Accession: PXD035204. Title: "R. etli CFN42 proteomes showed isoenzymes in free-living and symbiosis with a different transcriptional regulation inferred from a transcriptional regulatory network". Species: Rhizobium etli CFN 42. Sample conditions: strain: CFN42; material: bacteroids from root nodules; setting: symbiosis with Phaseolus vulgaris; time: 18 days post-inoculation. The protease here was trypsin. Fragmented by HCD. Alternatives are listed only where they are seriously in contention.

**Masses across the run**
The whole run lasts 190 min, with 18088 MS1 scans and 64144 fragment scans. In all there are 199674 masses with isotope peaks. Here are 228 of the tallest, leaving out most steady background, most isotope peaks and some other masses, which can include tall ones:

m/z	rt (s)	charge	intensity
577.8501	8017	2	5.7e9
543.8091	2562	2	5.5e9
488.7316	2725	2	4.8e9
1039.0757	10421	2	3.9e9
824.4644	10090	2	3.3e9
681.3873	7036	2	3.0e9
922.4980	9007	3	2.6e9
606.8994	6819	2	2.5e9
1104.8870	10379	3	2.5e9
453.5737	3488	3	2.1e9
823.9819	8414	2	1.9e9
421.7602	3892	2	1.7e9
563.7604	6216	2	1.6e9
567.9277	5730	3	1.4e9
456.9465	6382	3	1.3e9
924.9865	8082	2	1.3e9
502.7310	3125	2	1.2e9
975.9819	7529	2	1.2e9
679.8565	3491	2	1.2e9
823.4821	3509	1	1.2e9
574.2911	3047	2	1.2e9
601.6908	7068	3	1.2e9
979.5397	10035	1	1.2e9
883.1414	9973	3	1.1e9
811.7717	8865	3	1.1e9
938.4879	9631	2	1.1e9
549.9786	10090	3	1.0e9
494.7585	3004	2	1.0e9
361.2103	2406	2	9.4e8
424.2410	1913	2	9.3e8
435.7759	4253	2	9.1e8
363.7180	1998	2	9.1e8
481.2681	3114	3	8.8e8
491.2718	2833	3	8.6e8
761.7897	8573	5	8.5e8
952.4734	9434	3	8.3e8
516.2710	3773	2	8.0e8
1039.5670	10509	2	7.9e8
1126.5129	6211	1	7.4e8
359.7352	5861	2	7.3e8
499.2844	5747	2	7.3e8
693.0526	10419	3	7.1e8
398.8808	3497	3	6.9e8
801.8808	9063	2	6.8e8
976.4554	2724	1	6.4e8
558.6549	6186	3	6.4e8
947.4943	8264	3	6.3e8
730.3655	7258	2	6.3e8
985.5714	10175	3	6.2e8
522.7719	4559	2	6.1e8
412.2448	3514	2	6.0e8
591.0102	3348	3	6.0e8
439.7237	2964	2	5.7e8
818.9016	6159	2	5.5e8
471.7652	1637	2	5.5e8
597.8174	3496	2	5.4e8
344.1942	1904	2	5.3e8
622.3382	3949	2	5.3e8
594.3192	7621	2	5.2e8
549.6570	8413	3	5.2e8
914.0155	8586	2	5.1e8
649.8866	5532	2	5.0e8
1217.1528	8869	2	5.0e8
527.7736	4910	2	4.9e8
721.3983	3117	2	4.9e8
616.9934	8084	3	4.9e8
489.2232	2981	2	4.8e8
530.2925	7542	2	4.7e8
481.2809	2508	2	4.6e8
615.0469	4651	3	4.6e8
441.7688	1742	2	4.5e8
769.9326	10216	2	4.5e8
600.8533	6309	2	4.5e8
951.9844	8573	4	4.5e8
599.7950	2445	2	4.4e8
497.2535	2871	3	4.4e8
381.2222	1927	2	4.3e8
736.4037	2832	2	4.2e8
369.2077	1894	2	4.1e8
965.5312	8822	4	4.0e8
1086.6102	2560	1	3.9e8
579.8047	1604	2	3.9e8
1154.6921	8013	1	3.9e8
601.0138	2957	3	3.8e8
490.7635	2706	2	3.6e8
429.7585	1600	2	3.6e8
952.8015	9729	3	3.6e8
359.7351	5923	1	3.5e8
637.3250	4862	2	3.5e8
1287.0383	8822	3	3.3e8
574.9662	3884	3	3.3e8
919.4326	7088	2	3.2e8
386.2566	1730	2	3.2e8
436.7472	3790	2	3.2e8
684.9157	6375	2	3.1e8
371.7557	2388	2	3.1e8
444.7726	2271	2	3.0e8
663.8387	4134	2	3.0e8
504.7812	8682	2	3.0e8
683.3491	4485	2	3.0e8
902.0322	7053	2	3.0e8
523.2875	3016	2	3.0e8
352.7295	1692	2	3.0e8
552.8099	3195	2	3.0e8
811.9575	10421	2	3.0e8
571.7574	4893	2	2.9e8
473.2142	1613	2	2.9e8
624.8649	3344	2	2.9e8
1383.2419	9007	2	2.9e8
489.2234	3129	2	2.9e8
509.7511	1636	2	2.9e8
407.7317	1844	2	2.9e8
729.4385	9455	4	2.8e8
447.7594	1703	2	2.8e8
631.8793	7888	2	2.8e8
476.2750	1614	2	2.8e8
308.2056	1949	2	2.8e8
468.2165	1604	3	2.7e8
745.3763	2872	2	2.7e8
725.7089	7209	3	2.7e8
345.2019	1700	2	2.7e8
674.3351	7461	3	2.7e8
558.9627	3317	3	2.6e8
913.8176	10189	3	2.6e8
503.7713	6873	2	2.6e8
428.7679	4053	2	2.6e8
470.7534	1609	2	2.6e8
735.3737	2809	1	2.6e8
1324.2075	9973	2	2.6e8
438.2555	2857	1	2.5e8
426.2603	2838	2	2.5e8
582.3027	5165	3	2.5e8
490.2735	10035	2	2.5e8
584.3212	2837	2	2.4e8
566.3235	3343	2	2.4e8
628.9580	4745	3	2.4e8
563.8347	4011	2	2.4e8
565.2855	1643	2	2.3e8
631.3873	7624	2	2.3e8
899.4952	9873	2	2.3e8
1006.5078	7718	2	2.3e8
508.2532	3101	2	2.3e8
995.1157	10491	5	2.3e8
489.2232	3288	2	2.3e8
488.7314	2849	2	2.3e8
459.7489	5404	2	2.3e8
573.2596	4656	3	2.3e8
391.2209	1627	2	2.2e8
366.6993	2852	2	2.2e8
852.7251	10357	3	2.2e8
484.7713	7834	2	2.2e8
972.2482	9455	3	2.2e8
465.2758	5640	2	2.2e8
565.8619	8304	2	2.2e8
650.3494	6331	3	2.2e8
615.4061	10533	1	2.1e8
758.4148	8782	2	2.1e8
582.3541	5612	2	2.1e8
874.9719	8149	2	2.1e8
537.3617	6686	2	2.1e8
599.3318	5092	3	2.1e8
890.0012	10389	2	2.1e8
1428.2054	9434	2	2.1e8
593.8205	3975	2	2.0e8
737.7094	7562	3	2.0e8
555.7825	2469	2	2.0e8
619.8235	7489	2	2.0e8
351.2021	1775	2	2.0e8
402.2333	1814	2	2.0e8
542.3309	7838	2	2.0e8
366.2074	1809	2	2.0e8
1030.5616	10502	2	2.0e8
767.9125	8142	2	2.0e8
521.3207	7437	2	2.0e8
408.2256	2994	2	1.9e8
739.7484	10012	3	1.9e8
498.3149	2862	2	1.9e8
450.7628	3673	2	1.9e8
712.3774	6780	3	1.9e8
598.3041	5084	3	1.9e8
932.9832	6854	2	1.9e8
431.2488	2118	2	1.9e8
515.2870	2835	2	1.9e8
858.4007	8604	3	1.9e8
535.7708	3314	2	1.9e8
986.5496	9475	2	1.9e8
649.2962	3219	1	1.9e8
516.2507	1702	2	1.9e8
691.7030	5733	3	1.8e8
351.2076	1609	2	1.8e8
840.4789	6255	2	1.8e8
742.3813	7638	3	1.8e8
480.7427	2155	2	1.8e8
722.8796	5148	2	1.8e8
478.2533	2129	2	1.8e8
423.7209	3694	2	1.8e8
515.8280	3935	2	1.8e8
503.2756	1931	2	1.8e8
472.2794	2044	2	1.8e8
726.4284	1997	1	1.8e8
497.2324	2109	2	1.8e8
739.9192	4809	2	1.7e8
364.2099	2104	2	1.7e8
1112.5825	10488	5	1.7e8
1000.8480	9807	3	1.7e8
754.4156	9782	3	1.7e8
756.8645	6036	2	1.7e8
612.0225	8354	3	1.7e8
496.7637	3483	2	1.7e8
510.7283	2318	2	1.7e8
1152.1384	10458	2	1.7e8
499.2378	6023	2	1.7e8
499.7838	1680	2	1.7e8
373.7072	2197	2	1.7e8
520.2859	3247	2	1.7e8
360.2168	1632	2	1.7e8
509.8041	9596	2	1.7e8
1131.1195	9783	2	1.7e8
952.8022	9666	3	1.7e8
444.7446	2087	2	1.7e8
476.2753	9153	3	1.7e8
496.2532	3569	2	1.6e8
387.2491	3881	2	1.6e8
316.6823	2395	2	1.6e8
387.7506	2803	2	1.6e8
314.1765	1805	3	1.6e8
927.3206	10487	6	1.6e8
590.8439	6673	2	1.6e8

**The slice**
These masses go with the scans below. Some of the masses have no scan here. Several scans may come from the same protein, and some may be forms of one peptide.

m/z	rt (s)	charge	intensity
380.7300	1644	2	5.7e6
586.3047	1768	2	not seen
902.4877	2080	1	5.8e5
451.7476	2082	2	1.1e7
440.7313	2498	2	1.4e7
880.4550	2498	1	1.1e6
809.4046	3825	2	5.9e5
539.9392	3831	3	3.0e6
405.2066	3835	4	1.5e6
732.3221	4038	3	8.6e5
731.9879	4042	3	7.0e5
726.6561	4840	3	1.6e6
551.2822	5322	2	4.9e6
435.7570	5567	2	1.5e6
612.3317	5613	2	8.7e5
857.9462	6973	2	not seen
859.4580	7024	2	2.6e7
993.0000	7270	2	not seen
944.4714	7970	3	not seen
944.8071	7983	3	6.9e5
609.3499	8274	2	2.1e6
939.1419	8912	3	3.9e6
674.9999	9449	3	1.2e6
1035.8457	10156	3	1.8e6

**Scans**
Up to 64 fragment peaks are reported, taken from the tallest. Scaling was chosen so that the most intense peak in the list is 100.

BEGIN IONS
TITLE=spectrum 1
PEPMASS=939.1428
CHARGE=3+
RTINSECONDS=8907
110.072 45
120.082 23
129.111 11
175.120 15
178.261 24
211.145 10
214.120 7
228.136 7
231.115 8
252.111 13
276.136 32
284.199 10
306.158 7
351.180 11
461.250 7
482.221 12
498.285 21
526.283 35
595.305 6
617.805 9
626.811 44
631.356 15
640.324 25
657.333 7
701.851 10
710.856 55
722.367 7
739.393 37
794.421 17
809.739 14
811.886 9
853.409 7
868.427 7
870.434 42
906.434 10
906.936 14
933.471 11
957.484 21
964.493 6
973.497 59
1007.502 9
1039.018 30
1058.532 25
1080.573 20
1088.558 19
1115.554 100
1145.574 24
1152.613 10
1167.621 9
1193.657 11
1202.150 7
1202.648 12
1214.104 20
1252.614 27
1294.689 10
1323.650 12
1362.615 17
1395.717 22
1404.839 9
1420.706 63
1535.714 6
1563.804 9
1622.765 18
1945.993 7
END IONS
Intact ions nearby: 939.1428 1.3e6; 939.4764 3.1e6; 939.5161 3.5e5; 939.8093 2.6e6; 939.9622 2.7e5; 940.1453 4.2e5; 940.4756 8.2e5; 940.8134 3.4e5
Peptide matches:
#1 GAFLHNVMPLISDPAHGTYYGLTGQR [0.99]
From: FeMo cofactor biosynthesis protein NifB (RHE_PD00229, Q8KLB8)
Ions assigned: {"H immonium": 110.072, "F immonium": 120.082, "y1": 175.120, "int. PL": 211.145, "int. NV": 214.120, "int. HN": 252.111, "b3": 276.136, "int. PAH": 306.158, "int. HNV": 351.180, "y4": 461.250, "int. HNVM": 482.221, "a5": 498.285, "b5": 526.283, "y11-H2O++": 617.805, "y11++": 626.811, "y6": 631.356, "b6": 640.324, "y13-H2O++": 701.851, "y13++": 710.856, "b7-NH3": 722.367, "b7": 739.393, "y7": 794.421, "y15++": 811.886, "b8-NH3": 853.409, "y16++": 868.427, "b8": 870.434, "p-NH3+++": 933.471, "y8": 957.484, "y18-H2O++": 964.493, "y18++": 973.497, "y19++": 1039.018, "y9": 1058.532, "b10": 1080.573, "y20++": 1088.558, "y10": 1115.554, "y21++": 1145.574, "b11": 1193.657, "y22++": 1214.104, "y11": 1252.614, "y12": 1323.650, "b13": 1395.717, "y13": 1420.706, "b15": 1563.804, "y15": 1622.765, "y18": 1945.993}

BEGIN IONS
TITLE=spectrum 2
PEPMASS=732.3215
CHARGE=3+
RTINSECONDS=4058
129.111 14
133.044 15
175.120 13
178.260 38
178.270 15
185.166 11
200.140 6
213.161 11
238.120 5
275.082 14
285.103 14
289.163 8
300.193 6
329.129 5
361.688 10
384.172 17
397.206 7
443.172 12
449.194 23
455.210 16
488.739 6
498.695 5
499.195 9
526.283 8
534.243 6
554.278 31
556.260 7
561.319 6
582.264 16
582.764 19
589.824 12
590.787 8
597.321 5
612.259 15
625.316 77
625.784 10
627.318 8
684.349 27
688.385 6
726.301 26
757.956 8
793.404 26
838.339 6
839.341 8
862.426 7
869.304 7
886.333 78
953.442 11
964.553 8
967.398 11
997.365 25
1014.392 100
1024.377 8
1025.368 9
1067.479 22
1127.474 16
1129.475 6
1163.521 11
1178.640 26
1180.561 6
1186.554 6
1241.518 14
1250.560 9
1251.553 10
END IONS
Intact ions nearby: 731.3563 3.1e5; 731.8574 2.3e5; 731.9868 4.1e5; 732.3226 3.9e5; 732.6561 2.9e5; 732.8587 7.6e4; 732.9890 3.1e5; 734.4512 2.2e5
Peptide matches:
#1 M(ox)HVAVAPAC(cam)NIQC(cam)NYC(cam)NR with an M+1 precursor [0.99]
From: FeMo cofactor biosynthesis protein NifB (RHE_PD00229, Q8KLB8)
Ions assigned: {"C(cam) immonium": 133.044, "y1": 175.120, "int. C(cam)N": 275.082, "b2": 285.103, "y2": 289.163, "int. PAC(cam)": 329.129, "b7++": 361.688, "b3": 384.172, "b8++": 397.206, "int. PAC(cam)N": 443.172, "y3": 449.194, "b4": 455.210, "a5": 526.283, "b10++": 534.243, "b5": 554.278, "int. PAC(cam)NI": 556.260, "b6-CH4SO": 561.319, "b11++": 590.787, "a6": 597.321, "y4": 612.259, "b6": 625.316, "y5": 726.301, "b8": 793.404, "y6-NH3": 869.304, "y6": 886.333, "b9": 953.442, "y7-NH3": 997.365, "y7": 1014.392, "b10": 1067.479, "y8": 1127.474, "b11": 1180.561, "y9": 1241.518}

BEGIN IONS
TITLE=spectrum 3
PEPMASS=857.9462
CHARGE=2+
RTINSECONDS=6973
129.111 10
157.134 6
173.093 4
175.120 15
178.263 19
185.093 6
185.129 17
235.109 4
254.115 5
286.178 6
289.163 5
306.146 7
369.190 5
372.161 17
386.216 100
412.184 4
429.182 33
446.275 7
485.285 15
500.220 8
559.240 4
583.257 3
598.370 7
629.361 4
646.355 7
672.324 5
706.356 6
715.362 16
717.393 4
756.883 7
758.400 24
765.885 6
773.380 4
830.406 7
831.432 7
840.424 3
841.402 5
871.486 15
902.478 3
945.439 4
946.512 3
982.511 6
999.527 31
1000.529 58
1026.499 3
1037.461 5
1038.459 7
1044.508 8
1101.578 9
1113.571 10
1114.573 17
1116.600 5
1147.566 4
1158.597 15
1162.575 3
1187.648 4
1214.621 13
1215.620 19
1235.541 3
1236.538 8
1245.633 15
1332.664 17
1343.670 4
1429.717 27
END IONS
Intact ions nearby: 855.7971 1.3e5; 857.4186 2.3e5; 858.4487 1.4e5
Peptide matches:
#1 LATPSSGTEIC(cam)LVPGGR [0.99]
From: D-alanine--D-alanine ligase (ddlA, Q2K7E5)
Ions assigned: {"a2": 157.134, "int. AT": 173.093, "y1": 175.120, "int. PS": 185.093, "b2": 185.129, "b3": 286.178, "y3": 289.163, "y4-NH3": 369.190, "y4": 386.216, "y5": 485.285, "int. PSSGTE": 559.240, "y6": 598.370, "y14-H2O++": 706.356, "b8": 715.362, "y15-H2O++": 756.883, "y7": 758.400, "y15++": 765.885, "y8": 871.486, "y9-H2O": 982.511, "y9": 1000.529, "y10": 1101.578, "y11": 1158.597, "y12": 1245.633, "y13": 1332.664, "y14": 1429.717}

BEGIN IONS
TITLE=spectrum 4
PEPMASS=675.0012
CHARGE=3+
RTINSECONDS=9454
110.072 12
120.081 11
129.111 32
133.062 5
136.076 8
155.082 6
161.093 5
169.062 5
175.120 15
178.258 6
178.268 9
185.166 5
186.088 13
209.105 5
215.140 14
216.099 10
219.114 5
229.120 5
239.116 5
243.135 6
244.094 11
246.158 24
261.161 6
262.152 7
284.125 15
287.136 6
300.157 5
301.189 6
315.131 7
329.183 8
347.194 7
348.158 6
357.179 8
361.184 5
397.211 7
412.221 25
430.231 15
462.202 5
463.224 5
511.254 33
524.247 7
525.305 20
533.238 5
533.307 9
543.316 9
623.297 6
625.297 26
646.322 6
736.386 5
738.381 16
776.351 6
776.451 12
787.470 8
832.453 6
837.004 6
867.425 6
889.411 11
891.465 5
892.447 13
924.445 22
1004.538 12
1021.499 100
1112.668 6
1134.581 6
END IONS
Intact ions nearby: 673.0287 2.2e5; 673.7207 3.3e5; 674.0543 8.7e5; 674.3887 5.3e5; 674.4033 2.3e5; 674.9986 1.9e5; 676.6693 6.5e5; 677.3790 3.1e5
Peptide matches:
#1 GQEFALDQLPGEITYDAR [0.99]
From: FeMo cofactor biosynthesis protein NifB (RHE_PD00229, Q8KLB8)
Ions assigned: {"F immonium": 120.081, "Y immonium": 136.076, "int. PG": 155.082, "b2-NH3": 169.062, "y1": 175.120, "b2": 186.088, "int. IT": 215.140, "int. DQ-CO": 216.099, "int. FA": 219.114, "int. LD": 229.120, "int. EI": 243.135, "int. DQ": 244.094, "y2": 246.158, "int. PGE": 284.125, "a3": 287.136, "int. ALD": 300.157, "b3": 315.131, "int. EFA": 348.158, "int. LDQ": 357.179, "y3": 361.184, "int. LPGE": 397.211, "b4": 462.202, "y9++": 511.254, "y4": 524.247, "b5": 533.238, "y5": 625.297, "b6": 646.322, "y6": 738.381, "y7": 867.425, "b8": 889.411, "y8": 924.445, "y9": 1021.499, "y10": 1134.581}

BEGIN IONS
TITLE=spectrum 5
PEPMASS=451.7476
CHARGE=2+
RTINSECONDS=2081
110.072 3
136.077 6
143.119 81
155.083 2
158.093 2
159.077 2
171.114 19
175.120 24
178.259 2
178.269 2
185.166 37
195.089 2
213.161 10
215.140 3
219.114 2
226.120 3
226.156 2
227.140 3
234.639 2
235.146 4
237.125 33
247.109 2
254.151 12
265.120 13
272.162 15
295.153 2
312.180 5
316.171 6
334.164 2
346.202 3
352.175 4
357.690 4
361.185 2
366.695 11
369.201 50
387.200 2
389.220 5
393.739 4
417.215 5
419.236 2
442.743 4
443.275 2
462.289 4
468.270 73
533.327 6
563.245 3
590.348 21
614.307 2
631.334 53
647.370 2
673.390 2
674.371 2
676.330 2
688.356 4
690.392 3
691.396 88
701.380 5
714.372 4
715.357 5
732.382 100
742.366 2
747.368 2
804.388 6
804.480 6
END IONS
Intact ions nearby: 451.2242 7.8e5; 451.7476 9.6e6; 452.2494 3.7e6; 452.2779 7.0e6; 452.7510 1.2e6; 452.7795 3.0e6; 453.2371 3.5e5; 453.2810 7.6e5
Peptide matches:
#1 GITYVGHR [0.99]
From: FeMo cofactor biosynthesis protein NifB (RHE_PD00229, Q8KLB8)
Ions assigned: {"H immonium": 110.072, "Y immonium": 136.077, "a2": 143.119, "y1-NH3": 158.093, "b2": 171.114, "y1": 175.120, "int. GH": 195.089, "int. IT": 215.140, "y4++": 234.639, "int. TY-CO": 237.125, "int. TY-H2O": 247.109, "b3-H2O": 254.151, "int. TY": 265.120, "b3": 272.162, "y2-NH3": 295.153, "y2": 312.180, "y5++": 316.171, "y3-NH3": 352.175, "y6-H2O++": 357.690, "y6++": 366.695, "y3": 369.201, "b4-H2O": 417.215, "p-H2O++": 442.743, "y4": 468.270, "y5-NH3": 614.307, "y5": 631.334, "y6-H2O": 714.372, "y6-NH3": 715.357, "y6": 732.382}

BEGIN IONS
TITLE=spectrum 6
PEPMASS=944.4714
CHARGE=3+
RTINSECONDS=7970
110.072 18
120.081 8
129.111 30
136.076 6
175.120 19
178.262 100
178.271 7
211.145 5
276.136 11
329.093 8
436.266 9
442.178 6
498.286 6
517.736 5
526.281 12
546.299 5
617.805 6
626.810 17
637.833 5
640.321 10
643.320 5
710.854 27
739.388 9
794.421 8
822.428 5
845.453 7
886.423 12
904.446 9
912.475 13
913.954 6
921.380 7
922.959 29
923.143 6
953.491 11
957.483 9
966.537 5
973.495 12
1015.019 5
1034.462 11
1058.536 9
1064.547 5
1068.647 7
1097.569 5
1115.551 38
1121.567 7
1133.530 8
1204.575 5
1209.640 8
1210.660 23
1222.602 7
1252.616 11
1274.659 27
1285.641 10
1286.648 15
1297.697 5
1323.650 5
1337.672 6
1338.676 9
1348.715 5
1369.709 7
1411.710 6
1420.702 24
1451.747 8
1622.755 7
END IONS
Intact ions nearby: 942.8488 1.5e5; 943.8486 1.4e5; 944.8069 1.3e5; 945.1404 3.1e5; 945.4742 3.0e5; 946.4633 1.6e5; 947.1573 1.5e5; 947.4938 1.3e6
Compared with scan 1, this peptide measures about 15.99 Da heavier. The peaks in common include that scan's y10, y11, y11++, y12, y13, y13++, y15 and y18++. Moved by the same mass: that scan's b8 to 886.423, b11 to 1209.640, b13 to 1411.710.
Peptide matches:
#1 GAFLHNVM(ox)PLISDPAHGTYYGLTGQR [0.99]
From: FeMo cofactor biosynthesis protein NifB (RHE_PD00229, Q8KLB8)
Ions assigned: {"H immonium": 110.072, "F immonium": 120.081, "Y immonium": 136.076, "y1": 175.120, "b3": 276.136, "a5": 498.286, "b5": 526.281, "y11-H2O++": 617.805, "y11++": 626.810, "b6": 640.321, "y13++": 710.854, "b7": 739.388, "y7": 794.421, "b8-CH4SO": 822.428, "b8": 886.423, "p-CH4SO+++": 923.143, "y8": 957.483, "y18++": 973.495, "y9": 1058.536, "y10": 1115.551, "b11": 1209.640, "y11": 1252.616, "y12": 1323.650, "b13": 1411.710, "y13": 1420.702, "y15": 1622.755}

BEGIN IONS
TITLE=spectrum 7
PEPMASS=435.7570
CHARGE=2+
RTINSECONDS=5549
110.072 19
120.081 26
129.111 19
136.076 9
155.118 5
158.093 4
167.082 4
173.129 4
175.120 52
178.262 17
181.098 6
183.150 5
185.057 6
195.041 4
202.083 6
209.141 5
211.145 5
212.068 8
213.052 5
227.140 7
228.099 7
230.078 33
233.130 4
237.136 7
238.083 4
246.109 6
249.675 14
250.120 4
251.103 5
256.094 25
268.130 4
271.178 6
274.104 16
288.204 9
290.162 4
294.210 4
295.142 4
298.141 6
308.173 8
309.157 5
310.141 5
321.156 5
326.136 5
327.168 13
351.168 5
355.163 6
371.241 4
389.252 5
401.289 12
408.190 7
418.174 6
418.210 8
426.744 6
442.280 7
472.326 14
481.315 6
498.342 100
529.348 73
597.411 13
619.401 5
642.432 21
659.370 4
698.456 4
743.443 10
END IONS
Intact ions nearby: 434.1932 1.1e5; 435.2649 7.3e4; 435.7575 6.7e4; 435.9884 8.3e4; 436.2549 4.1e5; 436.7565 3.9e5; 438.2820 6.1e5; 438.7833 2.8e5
Peptide matches:
#1 DGTVPLLR [0.99]
From: UDP-glucose 4-epimerase protein (RHE_CH03191, Q2K5D0)
Ions assigned: {"y1-NH3": 158.093, "y1": 175.120, "a3": 246.109, "y4++": 249.675, "b3-H2O": 256.094, "y2-NH3": 271.178, "b3": 274.104, "y2": 288.204, "b4-H2O": 355.163, "y3": 401.289, "y4-NH3": 481.315, "y4": 498.342, "y5": 597.411, "y6": 698.456}

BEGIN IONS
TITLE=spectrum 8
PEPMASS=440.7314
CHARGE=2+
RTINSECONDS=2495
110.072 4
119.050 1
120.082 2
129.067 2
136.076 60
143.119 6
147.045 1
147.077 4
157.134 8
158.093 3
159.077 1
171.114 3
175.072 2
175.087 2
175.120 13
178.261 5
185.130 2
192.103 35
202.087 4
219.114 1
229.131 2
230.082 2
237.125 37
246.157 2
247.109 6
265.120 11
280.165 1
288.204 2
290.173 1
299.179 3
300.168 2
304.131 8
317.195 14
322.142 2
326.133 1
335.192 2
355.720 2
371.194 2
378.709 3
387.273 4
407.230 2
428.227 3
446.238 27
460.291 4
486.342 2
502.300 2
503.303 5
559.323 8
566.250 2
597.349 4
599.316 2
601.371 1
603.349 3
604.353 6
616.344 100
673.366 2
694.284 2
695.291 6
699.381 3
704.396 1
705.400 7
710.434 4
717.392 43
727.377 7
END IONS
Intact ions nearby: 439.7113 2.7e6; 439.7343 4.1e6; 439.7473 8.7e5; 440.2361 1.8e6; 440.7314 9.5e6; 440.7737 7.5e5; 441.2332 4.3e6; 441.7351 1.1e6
Peptide matches:
#1 YTGIEAAR [0.99]
From: FeMo cofactor biosynthesis protein NifB (RHE_PD00229, Q8KLB8)
Ions assigned: {"Y immonium": 136.076, "int. GI-CO": 143.119, "y1-NH3": 158.093, "int. TG": 159.077, "int. GI": 171.114, "y1": 175.120, "y2-NH3": 229.131, "a2": 237.125, "y2": 246.157, "b2-H2O": 247.109, "b2": 265.120, "y5++": 280.165, "y3-NH3": 300.168, "b3-H2O": 304.131, "y3": 317.195, "b3": 322.142, "int. GIEA": 371.194, "y4-H2O": 428.227, "y4": 446.238, "y5": 559.323, "y6-NH3": 599.316, "y6": 616.344, "y7-H2O": 699.381, "y7": 717.392}

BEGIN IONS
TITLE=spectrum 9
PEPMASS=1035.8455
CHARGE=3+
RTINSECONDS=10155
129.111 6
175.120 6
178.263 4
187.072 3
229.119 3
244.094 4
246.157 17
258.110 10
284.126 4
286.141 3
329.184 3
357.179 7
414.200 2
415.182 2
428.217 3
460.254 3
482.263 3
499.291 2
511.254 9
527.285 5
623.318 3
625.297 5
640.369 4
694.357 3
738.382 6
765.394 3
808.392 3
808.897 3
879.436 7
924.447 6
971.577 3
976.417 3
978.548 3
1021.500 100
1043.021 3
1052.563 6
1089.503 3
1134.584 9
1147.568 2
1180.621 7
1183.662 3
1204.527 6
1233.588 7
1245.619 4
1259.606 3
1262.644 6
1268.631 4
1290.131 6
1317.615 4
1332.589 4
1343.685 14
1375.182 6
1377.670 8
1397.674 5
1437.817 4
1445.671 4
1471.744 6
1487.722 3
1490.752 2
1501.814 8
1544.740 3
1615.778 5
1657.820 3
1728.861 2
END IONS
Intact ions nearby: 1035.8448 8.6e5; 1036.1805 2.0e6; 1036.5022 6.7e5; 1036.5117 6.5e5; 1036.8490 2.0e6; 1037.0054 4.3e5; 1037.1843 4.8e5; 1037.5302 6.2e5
Against scan 4, this peptide measures about 1082.53 Da heavier. The peaks in common include scan 4's y1, y2, y5, y6, y8, y9, y9++ and y10. Shifted by that mass: that scan's b2 to 1268.631 (b13 here), b3 to 1397.674 (b14 here), b4 to 1544.740 (b15 here), b5 to 1615.778 (b16 here), b6 to 1728.861 (b17 here).
Peptide matches:
#1 ADAVGLLGDDRGQEFALDQLPGEITYDAR [0.99]
From: FeMo cofactor biosynthesis protein NifB (RHE_PD00229, Q8KLB8)
Ions assigned: {"y1": 175.120, "b2": 187.072, "int. LD": 229.119, "int. DQ": 244.094, "y2": 246.157, "b3": 258.110, "int. PGE": 284.126, "int. DAV": 286.141, "a4": 329.184, "b4": 357.179, "b5": 414.200, "int. ALDQ": 428.217, "a6": 499.291, "y9++": 511.254, "b6": 527.285, "y11-NH3++": 623.318, "y5": 625.297, "b7": 640.369, "y6": 738.382, "b16++": 808.392, "b16++ 13C": 808.897, "y8": 924.447, "y9": 1021.500, "b20++": 1043.021, "y10": 1134.584, "y20++": 1147.568, "y22++": 1233.588, "y11-NH3": 1245.619, "y11": 1262.644, "b13": 1268.631, "y23++": 1290.131, "y25++": 1375.182, "y12": 1377.670, "b14": 1397.674, "y13": 1490.752, "b15": 1544.740, "b16": 1615.778, "b17": 1728.861}

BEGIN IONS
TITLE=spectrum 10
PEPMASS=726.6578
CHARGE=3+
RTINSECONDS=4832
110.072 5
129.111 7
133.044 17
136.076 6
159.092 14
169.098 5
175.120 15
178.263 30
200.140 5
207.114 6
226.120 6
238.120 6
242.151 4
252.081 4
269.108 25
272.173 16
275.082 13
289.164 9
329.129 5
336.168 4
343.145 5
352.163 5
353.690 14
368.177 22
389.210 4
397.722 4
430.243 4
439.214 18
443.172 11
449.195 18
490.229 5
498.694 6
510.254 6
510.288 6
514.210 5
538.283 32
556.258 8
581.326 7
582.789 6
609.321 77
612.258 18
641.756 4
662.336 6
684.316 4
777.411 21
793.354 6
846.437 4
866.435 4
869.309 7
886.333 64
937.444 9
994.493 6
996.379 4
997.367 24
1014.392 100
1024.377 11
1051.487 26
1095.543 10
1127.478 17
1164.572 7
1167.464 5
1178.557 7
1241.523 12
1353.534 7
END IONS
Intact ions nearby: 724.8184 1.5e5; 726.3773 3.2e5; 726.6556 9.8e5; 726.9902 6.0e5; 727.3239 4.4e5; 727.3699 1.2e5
Peptide matches:
#1 MHVAVAPAC(cam)NIQC(cam)NYC(cam)NR [0.99]
From: FeMo cofactor biosynthesis protein NifB (RHE_PD00229, Q8KLB8)
Ions assigned: {"H immonium": 110.072, "C(cam) immonium": 133.044, "Y immonium": 136.076, "int. AP": 169.098, "y1": 175.120, "int. IQ": 242.151, "b2": 269.108, "int. C(cam)N": 275.082, "y2": 289.164, "int. PAC(cam)": 329.129, "b7++": 353.690, "b3": 368.177, "b8++": 389.210, "b4": 439.214, "int. PAC(cam)N": 443.172, "y3": 449.195, "a5": 510.288, "b5": 538.283, "int. PAC(cam)NI": 556.258, "a6": 581.326, "b11++": 582.789, "b6": 609.321, "y4": 612.258, "int. PAC(cam)NIQ": 684.316, "b8": 777.411, "y6-NH3": 869.309, "y6": 886.333, "b9": 937.444, "y7-NH3": 997.367, "y7": 1014.392, "b10": 1051.487, "y8": 1127.478, "b11": 1164.572, "y9": 1241.523}

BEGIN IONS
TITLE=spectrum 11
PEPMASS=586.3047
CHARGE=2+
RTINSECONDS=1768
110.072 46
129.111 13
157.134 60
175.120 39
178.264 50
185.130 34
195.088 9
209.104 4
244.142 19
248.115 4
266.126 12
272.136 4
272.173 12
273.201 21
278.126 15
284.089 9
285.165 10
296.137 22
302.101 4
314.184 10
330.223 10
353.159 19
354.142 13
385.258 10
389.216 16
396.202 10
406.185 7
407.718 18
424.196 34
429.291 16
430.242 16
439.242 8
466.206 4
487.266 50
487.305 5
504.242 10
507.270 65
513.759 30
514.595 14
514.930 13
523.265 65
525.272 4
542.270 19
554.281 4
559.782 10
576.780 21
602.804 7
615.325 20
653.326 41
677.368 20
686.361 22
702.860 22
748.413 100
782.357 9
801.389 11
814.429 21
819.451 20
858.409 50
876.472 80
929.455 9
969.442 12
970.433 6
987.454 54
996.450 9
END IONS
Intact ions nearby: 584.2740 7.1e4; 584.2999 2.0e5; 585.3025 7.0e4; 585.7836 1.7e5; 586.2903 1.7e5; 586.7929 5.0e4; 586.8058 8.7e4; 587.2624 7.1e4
Peptide matches:
#1 SAHGAPHELPR [0.99]
From: D-alanine--D-alanine ligase (ddlA, Q2K7E5)
Ions assigned: {"H immonium": 110.072, "y1": 175.120, "int. AHG": 266.126, "y2": 272.173, "b3-H2O": 278.126, "b3": 296.137, "b4": 353.159, "y3": 385.258, "a5": 396.202, "b5-H2O": 406.185, "b5": 424.196, "y9++": 507.270, "y6": 748.413, "y7": 819.451, "y8": 876.472}

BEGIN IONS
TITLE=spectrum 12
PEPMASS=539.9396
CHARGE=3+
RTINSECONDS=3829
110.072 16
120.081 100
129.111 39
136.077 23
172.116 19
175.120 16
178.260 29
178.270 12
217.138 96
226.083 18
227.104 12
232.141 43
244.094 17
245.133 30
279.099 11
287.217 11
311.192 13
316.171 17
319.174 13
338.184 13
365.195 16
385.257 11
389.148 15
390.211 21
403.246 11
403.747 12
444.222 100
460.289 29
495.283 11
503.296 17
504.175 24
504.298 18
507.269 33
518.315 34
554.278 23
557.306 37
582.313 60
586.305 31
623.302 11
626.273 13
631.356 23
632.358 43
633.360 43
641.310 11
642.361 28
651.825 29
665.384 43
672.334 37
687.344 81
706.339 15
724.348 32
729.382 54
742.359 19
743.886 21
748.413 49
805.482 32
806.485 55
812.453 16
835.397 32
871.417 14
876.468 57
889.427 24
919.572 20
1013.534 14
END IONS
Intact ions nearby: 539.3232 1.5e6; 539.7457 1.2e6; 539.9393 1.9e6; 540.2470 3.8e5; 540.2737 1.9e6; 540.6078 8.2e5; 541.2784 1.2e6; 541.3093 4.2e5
Against scan 11, this peptide measures about 446.20 Da heavier. Recurring here: that scan's y1, y3, y6, y8 and y9++.
Peptide matches:
#1 MLAMSAHGAPHELPR [0.99]
From: D-alanine--D-alanine ligase (ddlA, Q2K7E5)
Ions assigned: {"H immonium": 110.072, "y1": 175.120, "a2": 217.138, "b2": 245.133, "b3": 316.171, "y3": 385.257, "y9++": 507.269, "y11++": 586.305, "y12++": 651.825, "y13++": 687.344, "y14++": 743.886, "y6": 748.413, "y8": 876.468, "y9": 1013.534}

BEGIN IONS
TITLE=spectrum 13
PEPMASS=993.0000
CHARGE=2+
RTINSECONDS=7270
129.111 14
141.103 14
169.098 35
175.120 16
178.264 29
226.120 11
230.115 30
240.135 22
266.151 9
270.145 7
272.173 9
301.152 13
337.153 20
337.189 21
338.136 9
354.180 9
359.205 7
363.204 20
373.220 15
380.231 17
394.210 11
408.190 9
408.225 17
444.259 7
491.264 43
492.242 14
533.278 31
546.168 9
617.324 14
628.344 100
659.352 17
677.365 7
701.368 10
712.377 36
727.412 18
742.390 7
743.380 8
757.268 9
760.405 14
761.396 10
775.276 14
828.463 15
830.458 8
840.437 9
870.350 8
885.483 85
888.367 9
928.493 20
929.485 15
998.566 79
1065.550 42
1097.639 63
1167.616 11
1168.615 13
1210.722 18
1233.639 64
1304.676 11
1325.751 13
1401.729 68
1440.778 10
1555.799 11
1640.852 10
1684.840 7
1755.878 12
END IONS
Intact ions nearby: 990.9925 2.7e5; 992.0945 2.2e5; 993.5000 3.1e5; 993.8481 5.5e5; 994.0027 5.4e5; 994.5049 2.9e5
Peptide matches:
#1 TQAEDDDIVLGTVPSAPTR [0.99]
From: Uncharacterized protein (NXC12_CH01676, A0AAN1BFZ2)
Ions assigned: {"int. AP-CO": 141.103, "int. AP": 169.098, "y1": 175.120, "b2": 230.115, "int. APT": 270.145, "b3": 301.152, "y3": 373.220, "y4": 444.259, "y6": 628.344, "y14-NH3++": 712.377, "y7": 727.412, "b7-H2O": 757.268, "b7": 775.276, "y8": 828.463, "b8-H2O": 870.350, "y9": 885.483, "b8": 888.367, "y10": 998.566, "y11": 1097.639, "y12": 1210.722, "y13": 1325.751, "y14": 1440.778, "y15": 1555.799, "y16": 1684.840, "y17": 1755.878}

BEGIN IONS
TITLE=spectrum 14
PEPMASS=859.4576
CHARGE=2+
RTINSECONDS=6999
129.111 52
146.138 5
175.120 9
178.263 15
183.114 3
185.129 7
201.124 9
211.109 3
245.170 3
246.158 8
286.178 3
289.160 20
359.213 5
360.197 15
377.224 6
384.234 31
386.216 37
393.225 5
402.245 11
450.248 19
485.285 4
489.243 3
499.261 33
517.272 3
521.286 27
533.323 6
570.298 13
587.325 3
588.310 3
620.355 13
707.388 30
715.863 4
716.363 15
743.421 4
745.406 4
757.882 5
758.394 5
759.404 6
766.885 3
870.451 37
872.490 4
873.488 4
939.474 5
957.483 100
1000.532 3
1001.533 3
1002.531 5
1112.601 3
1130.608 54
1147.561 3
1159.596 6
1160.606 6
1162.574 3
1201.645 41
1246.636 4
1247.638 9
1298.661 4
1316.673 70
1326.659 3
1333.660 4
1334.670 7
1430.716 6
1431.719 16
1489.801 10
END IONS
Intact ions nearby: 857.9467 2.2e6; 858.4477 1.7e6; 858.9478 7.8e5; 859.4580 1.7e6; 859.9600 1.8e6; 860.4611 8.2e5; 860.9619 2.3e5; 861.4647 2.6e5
Peptide matches:
#1 LATPSSGTEIC(cam)LVPGGR with an M+3 precursor [0.40]
From: D-alanine--D-alanine ligase (ddlA, Q2K7E5), if the peptide is right
Ions assigned: {"y1": 175.120, "b2": 185.129, "b3": 286.178, "y3": 289.160, "y4": 386.216, "y5": 485.285, "y7": 758.394, "y7 13C": 759.404, "b10-H2O": 939.474, "y9": 1000.532, "y9 13C": 1001.533, "y9 13C2": 1002.531}

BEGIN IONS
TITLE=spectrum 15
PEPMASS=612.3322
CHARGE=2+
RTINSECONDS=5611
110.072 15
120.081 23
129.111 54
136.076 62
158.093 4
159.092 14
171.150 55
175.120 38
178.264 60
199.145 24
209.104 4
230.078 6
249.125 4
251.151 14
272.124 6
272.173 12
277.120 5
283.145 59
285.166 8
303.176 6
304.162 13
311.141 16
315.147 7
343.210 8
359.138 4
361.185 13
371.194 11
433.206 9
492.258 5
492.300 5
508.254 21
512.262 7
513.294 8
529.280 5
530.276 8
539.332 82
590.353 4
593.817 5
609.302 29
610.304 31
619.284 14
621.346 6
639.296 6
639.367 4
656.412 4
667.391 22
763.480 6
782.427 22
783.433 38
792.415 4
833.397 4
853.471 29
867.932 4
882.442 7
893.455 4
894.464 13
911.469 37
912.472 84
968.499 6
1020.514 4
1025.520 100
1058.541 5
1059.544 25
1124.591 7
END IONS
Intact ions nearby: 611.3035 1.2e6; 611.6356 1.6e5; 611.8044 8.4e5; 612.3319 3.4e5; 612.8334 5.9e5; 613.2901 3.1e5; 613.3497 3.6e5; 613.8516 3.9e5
Peptide matches:
#1 VVGDWQPVAPR [0.99]
From: Probable oxidoreductase protein (RHE_CH00085, Q2KE25)
Ions assigned: {"y1-NH3": 158.093, "W immonium": 159.092, "a2": 171.150, "y1": 175.120, "b2": 199.145, "int. VGD": 272.124, "y2": 272.173, "y3": 343.210, "int. GDW": 359.138, "b4": 371.194, "y5": 539.332, "y6": 667.391, "y7": 853.471, "y8": 968.499, "y9": 1025.520, "y10": 1124.591}

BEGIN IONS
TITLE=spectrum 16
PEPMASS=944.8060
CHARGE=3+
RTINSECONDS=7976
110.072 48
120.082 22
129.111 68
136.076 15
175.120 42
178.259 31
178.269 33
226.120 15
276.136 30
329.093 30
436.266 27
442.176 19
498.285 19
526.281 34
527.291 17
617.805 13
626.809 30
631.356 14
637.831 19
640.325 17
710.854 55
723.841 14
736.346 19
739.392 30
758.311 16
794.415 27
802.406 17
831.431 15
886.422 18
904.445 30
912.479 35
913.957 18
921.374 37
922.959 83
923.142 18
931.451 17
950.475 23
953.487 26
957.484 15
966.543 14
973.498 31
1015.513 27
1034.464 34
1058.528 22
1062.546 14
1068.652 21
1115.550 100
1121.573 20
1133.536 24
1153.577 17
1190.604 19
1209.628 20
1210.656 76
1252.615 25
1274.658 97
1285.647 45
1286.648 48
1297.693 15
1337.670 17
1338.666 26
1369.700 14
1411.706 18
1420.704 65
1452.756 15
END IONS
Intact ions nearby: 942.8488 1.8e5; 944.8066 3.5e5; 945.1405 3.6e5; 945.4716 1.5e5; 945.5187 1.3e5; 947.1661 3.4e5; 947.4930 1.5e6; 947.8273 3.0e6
Peptide matches:
#1 GAFLHNVM(ox)PLISDPAHGTYYGLTGQR with an M+1 precursor [0.99]
From: FeMo cofactor biosynthesis protein NifB (RHE_PD00229, Q8KLB8)
Ions assigned: {"H immonium": 110.072, "F immonium": 120.082, "Y immonium": 136.076, "y1": 175.120, "b3": 276.136, "a5": 498.285, "b5": 526.281, "y11-H2O++": 617.805, "y11++": 626.809, "y6": 631.356, "b6": 640.325, "y13++": 710.854, "b7": 739.392, "y7": 794.415, "b8": 886.422, "p-CH4SO+++": 923.142, "y8": 957.484, "y18++": 973.498, "y9": 1058.528, "y10": 1115.550, "y21-CH4SO++": 1121.573, "y21++": 1153.577, "y11": 1252.615, "b13": 1411.706, "y13": 1420.704}

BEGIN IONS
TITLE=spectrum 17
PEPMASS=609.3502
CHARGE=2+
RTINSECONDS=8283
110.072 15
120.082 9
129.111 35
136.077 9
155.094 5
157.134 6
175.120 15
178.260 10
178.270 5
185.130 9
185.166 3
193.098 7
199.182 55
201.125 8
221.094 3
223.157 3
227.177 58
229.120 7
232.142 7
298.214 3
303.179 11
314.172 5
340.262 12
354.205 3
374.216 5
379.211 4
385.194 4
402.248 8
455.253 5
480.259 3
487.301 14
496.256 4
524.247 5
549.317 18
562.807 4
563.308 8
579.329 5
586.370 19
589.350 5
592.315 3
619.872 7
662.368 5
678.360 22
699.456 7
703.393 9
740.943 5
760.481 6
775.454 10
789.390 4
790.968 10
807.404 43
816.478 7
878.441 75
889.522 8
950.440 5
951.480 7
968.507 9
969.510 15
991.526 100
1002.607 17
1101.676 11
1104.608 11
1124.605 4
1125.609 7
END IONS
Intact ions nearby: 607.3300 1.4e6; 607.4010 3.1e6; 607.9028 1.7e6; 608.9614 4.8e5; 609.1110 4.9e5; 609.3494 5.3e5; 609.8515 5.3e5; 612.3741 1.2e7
Peptide matches:
#1 ILLAEEFVAGR [0.99]
From: D-alanine--D-alanine ligase (ddlA, Q2K7E5)
Ions assigned: {"F immonium": 120.082, "int. LA-CO": 157.134, "y1": 175.120, "int. LA": 185.130, "a2": 199.182, "b2": 227.177, "y2": 232.142, "int. LLA": 298.214, "y3": 303.179, "int. LAE": 314.172, "b3": 340.262, "y4": 402.248, "y5": 549.317, "y6": 678.360, "y7-H2O": 789.390, "y7": 807.404, "y8": 878.441, "y9": 991.526, "y10": 1104.608}

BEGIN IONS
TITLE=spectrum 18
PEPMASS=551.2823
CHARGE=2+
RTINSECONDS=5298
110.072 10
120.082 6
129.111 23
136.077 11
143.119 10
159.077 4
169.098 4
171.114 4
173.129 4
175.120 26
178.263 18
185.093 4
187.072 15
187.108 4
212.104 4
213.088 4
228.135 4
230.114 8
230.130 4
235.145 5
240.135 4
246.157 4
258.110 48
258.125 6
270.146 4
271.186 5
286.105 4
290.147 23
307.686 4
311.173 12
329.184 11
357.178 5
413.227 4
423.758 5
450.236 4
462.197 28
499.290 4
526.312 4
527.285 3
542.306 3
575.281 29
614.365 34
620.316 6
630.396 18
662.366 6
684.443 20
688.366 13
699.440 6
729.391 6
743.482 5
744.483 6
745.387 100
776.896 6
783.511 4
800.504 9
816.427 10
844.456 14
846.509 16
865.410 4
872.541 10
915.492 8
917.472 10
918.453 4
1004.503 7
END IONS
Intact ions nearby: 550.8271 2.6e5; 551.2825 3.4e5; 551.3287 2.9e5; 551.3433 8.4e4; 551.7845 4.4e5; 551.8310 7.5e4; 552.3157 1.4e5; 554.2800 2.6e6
Compared with scan 9, this peptide measures about 2003.96 Da lighter. Recurring here: that scan's b2, b3, b4, b6 and y1.
Peptide matches:
#1 ADAVGLLGDDR [0.99]
From: FeMo cofactor biosynthesis protein NifB (RHE_PD00229, Q8KLB8)
Ions assigned: {"int. AV-CO": 143.119, "a2": 159.077, "int. AV": 171.114, "y1": 175.120, "b2": 187.072, "int. AVG": 228.135, "a3": 230.114, "b3": 258.110, "y2": 290.147, "a4": 329.184, "b4": 357.178, "y4": 462.197, "a6": 499.290, "b6": 527.285, "y5": 575.281, "y6": 688.366, "y7": 745.387, "y8": 844.456, "y9": 915.492}

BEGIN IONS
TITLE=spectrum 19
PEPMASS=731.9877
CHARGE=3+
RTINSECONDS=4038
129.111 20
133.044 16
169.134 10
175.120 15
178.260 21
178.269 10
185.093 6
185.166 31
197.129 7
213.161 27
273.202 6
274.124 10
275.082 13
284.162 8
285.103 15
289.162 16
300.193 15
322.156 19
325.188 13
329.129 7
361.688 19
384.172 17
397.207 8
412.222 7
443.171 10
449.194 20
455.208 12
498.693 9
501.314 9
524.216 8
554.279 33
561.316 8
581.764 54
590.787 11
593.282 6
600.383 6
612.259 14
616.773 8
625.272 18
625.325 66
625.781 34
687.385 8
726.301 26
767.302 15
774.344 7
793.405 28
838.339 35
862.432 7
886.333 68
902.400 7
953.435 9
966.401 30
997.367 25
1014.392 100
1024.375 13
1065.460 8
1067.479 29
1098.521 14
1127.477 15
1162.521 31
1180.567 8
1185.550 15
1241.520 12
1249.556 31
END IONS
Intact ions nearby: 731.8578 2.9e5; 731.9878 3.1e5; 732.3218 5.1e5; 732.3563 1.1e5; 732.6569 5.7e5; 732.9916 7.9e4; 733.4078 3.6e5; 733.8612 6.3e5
Compared with scan 10, the neutral mass is about 15.99 Da heavier. The peaks in common include scan 10's y1, y2, y3, y4, y6, y7, y8 and y9. Shifted by that mass, divided by the ion's charge: that scan's b2 to 285.103, b3 to 384.172, b4 to 455.208, b5 to 554.279, b7++ to 361.688.
Peptide matches:
#1 M(ox)HVAVAPAC(cam)NIQC(cam)NYC(cam)NR [0.99]
From: FeMo cofactor biosynthesis protein NifB (RHE_PD00229, Q8KLB8)
Ions assigned: {"C(cam) immonium": 133.044, "y1": 175.120, "int. C(cam)N": 275.082, "b2": 285.103, "y2": 289.162, "int. PAC(cam)": 329.129, "b7++": 361.688, "b3": 384.172, "b8++": 397.207, "int. PAC(cam)N": 443.171, "y3": 449.194, "b4": 455.208, "b5": 554.279, "b6-CH4SO": 561.316, "b11++": 590.787, "y4": 612.259, "y5": 726.301, "b8": 793.405, "y6": 886.333, "b9": 953.435, "y7-NH3": 997.367, "y7": 1014.392, "b10": 1067.479, "y8": 1127.477, "b11": 1180.567, "y9": 1241.520}
Likely co-fragmented peptide: IVSPVQANESDM(ox)R/2 at m/z 731.36, with b2 213.161, b3 300.193, y2 322.156, y4 524.216, y6 767.302, y7 838.339, y8 966.401, y10 1162.521, y11 1249.556

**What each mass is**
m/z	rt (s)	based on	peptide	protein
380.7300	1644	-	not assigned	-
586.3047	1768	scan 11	SAHGAPHELPR	ddlA
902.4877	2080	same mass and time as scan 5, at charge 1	GITYVGHR	FeMo cofactor biosynthesis protein NifB (Q8KLB8)
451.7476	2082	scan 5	GITYVGHR	FeMo cofactor biosynthesis protein NifB (Q8KLB8)
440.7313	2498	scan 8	YTGIEAAR	FeMo cofactor biosynthesis protein NifB (Q8KLB8)
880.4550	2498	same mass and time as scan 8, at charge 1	YTGIEAAR	FeMo cofactor biosynthesis protein NifB (Q8KLB8)
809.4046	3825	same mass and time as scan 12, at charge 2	MLAMSAHGAPHELPR	ddlA
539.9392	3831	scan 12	MLAMSAHGAPHELPR	ddlA
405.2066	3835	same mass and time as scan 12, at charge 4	MLAMSAHGAPHELPR	ddlA
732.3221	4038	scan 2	M(ox)HVAVAPAC(cam)NIQC(cam)NYC(cam)NR with an M+1 precursor	FeMo cofactor biosynthesis protein NifB (Q8KLB8)
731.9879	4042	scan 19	M(ox)HVAVAPAC(cam)NIQC(cam)NYC(cam)NR	FeMo cofactor biosynthesis protein NifB (Q8KLB8)
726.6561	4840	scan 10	MHVAVAPAC(cam)NIQC(cam)NYC(cam)NR	FeMo cofactor biosynthesis protein NifB (Q8KLB8)
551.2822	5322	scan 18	ADAVGLLGDDR	FeMo cofactor biosynthesis protein NifB (Q8KLB8)
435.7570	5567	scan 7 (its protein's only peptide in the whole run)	DGTVPLLR	UDP-glucose 4-epimerase protein (Q2K5D0) (rests on one peptide)
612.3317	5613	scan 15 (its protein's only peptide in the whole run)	VVGDWQPVAPR	Probable oxidoreductase protein (Q2KE25) (rests on one peptide)
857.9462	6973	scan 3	LATPSSGTEIC(cam)LVPGGR	ddlA
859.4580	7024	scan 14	LATPSSGTEIC(cam)LVPGGR with an M+3 precursor (only a guess)	ddlA, if the peptide is right
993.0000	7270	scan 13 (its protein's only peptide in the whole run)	TQAEDDDIVLGTVPSAPTR	Uncharacterized protein (A0AAN1BFZ2) (rests on one peptide)
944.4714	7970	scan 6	GAFLHNVM(ox)PLISDPAHGTYYGLTGQR	FeMo cofactor biosynthesis protein NifB (Q8KLB8)
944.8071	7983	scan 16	GAFLHNVM(ox)PLISDPAHGTYYGLTGQR with an M+1 precursor	FeMo cofactor biosynthesis protein NifB (Q8KLB8)
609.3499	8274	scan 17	ILLAEEFVAGR	ddlA
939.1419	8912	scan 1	GAFLHNVMPLISDPAHGTYYGLTGQR	FeMo cofactor biosynthesis protein NifB (Q8KLB8)
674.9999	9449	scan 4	GQEFALDQLPGEITYDAR	FeMo cofactor biosynthesis protein NifB (Q8KLB8)
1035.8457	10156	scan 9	ADAVGLLGDDRGQEFALDQLPGEITYDAR	FeMo cofactor biosynthesis protein NifB (Q8KLB8)

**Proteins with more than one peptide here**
- Scans 1, 2, 4, 5, 6, 8, 9, 10, 16, 18 and 19: 7 peptides of FeMo cofactor biosynthesis protein NifB (RHE_PD00229, Q8KLB8). These scans cover residues 68-85, 205-212, 258-283, 312-340 and 406-413 of its 492 residues.
- Scans 3, 11, 12 and 17: 4 peptides of D-alanine--D-alanine ligase (ddlA, Q2K7E5). These scans cover residues 63-79, 82-96 and 213-223 of its 358 residues. Scan 14 may belong here too.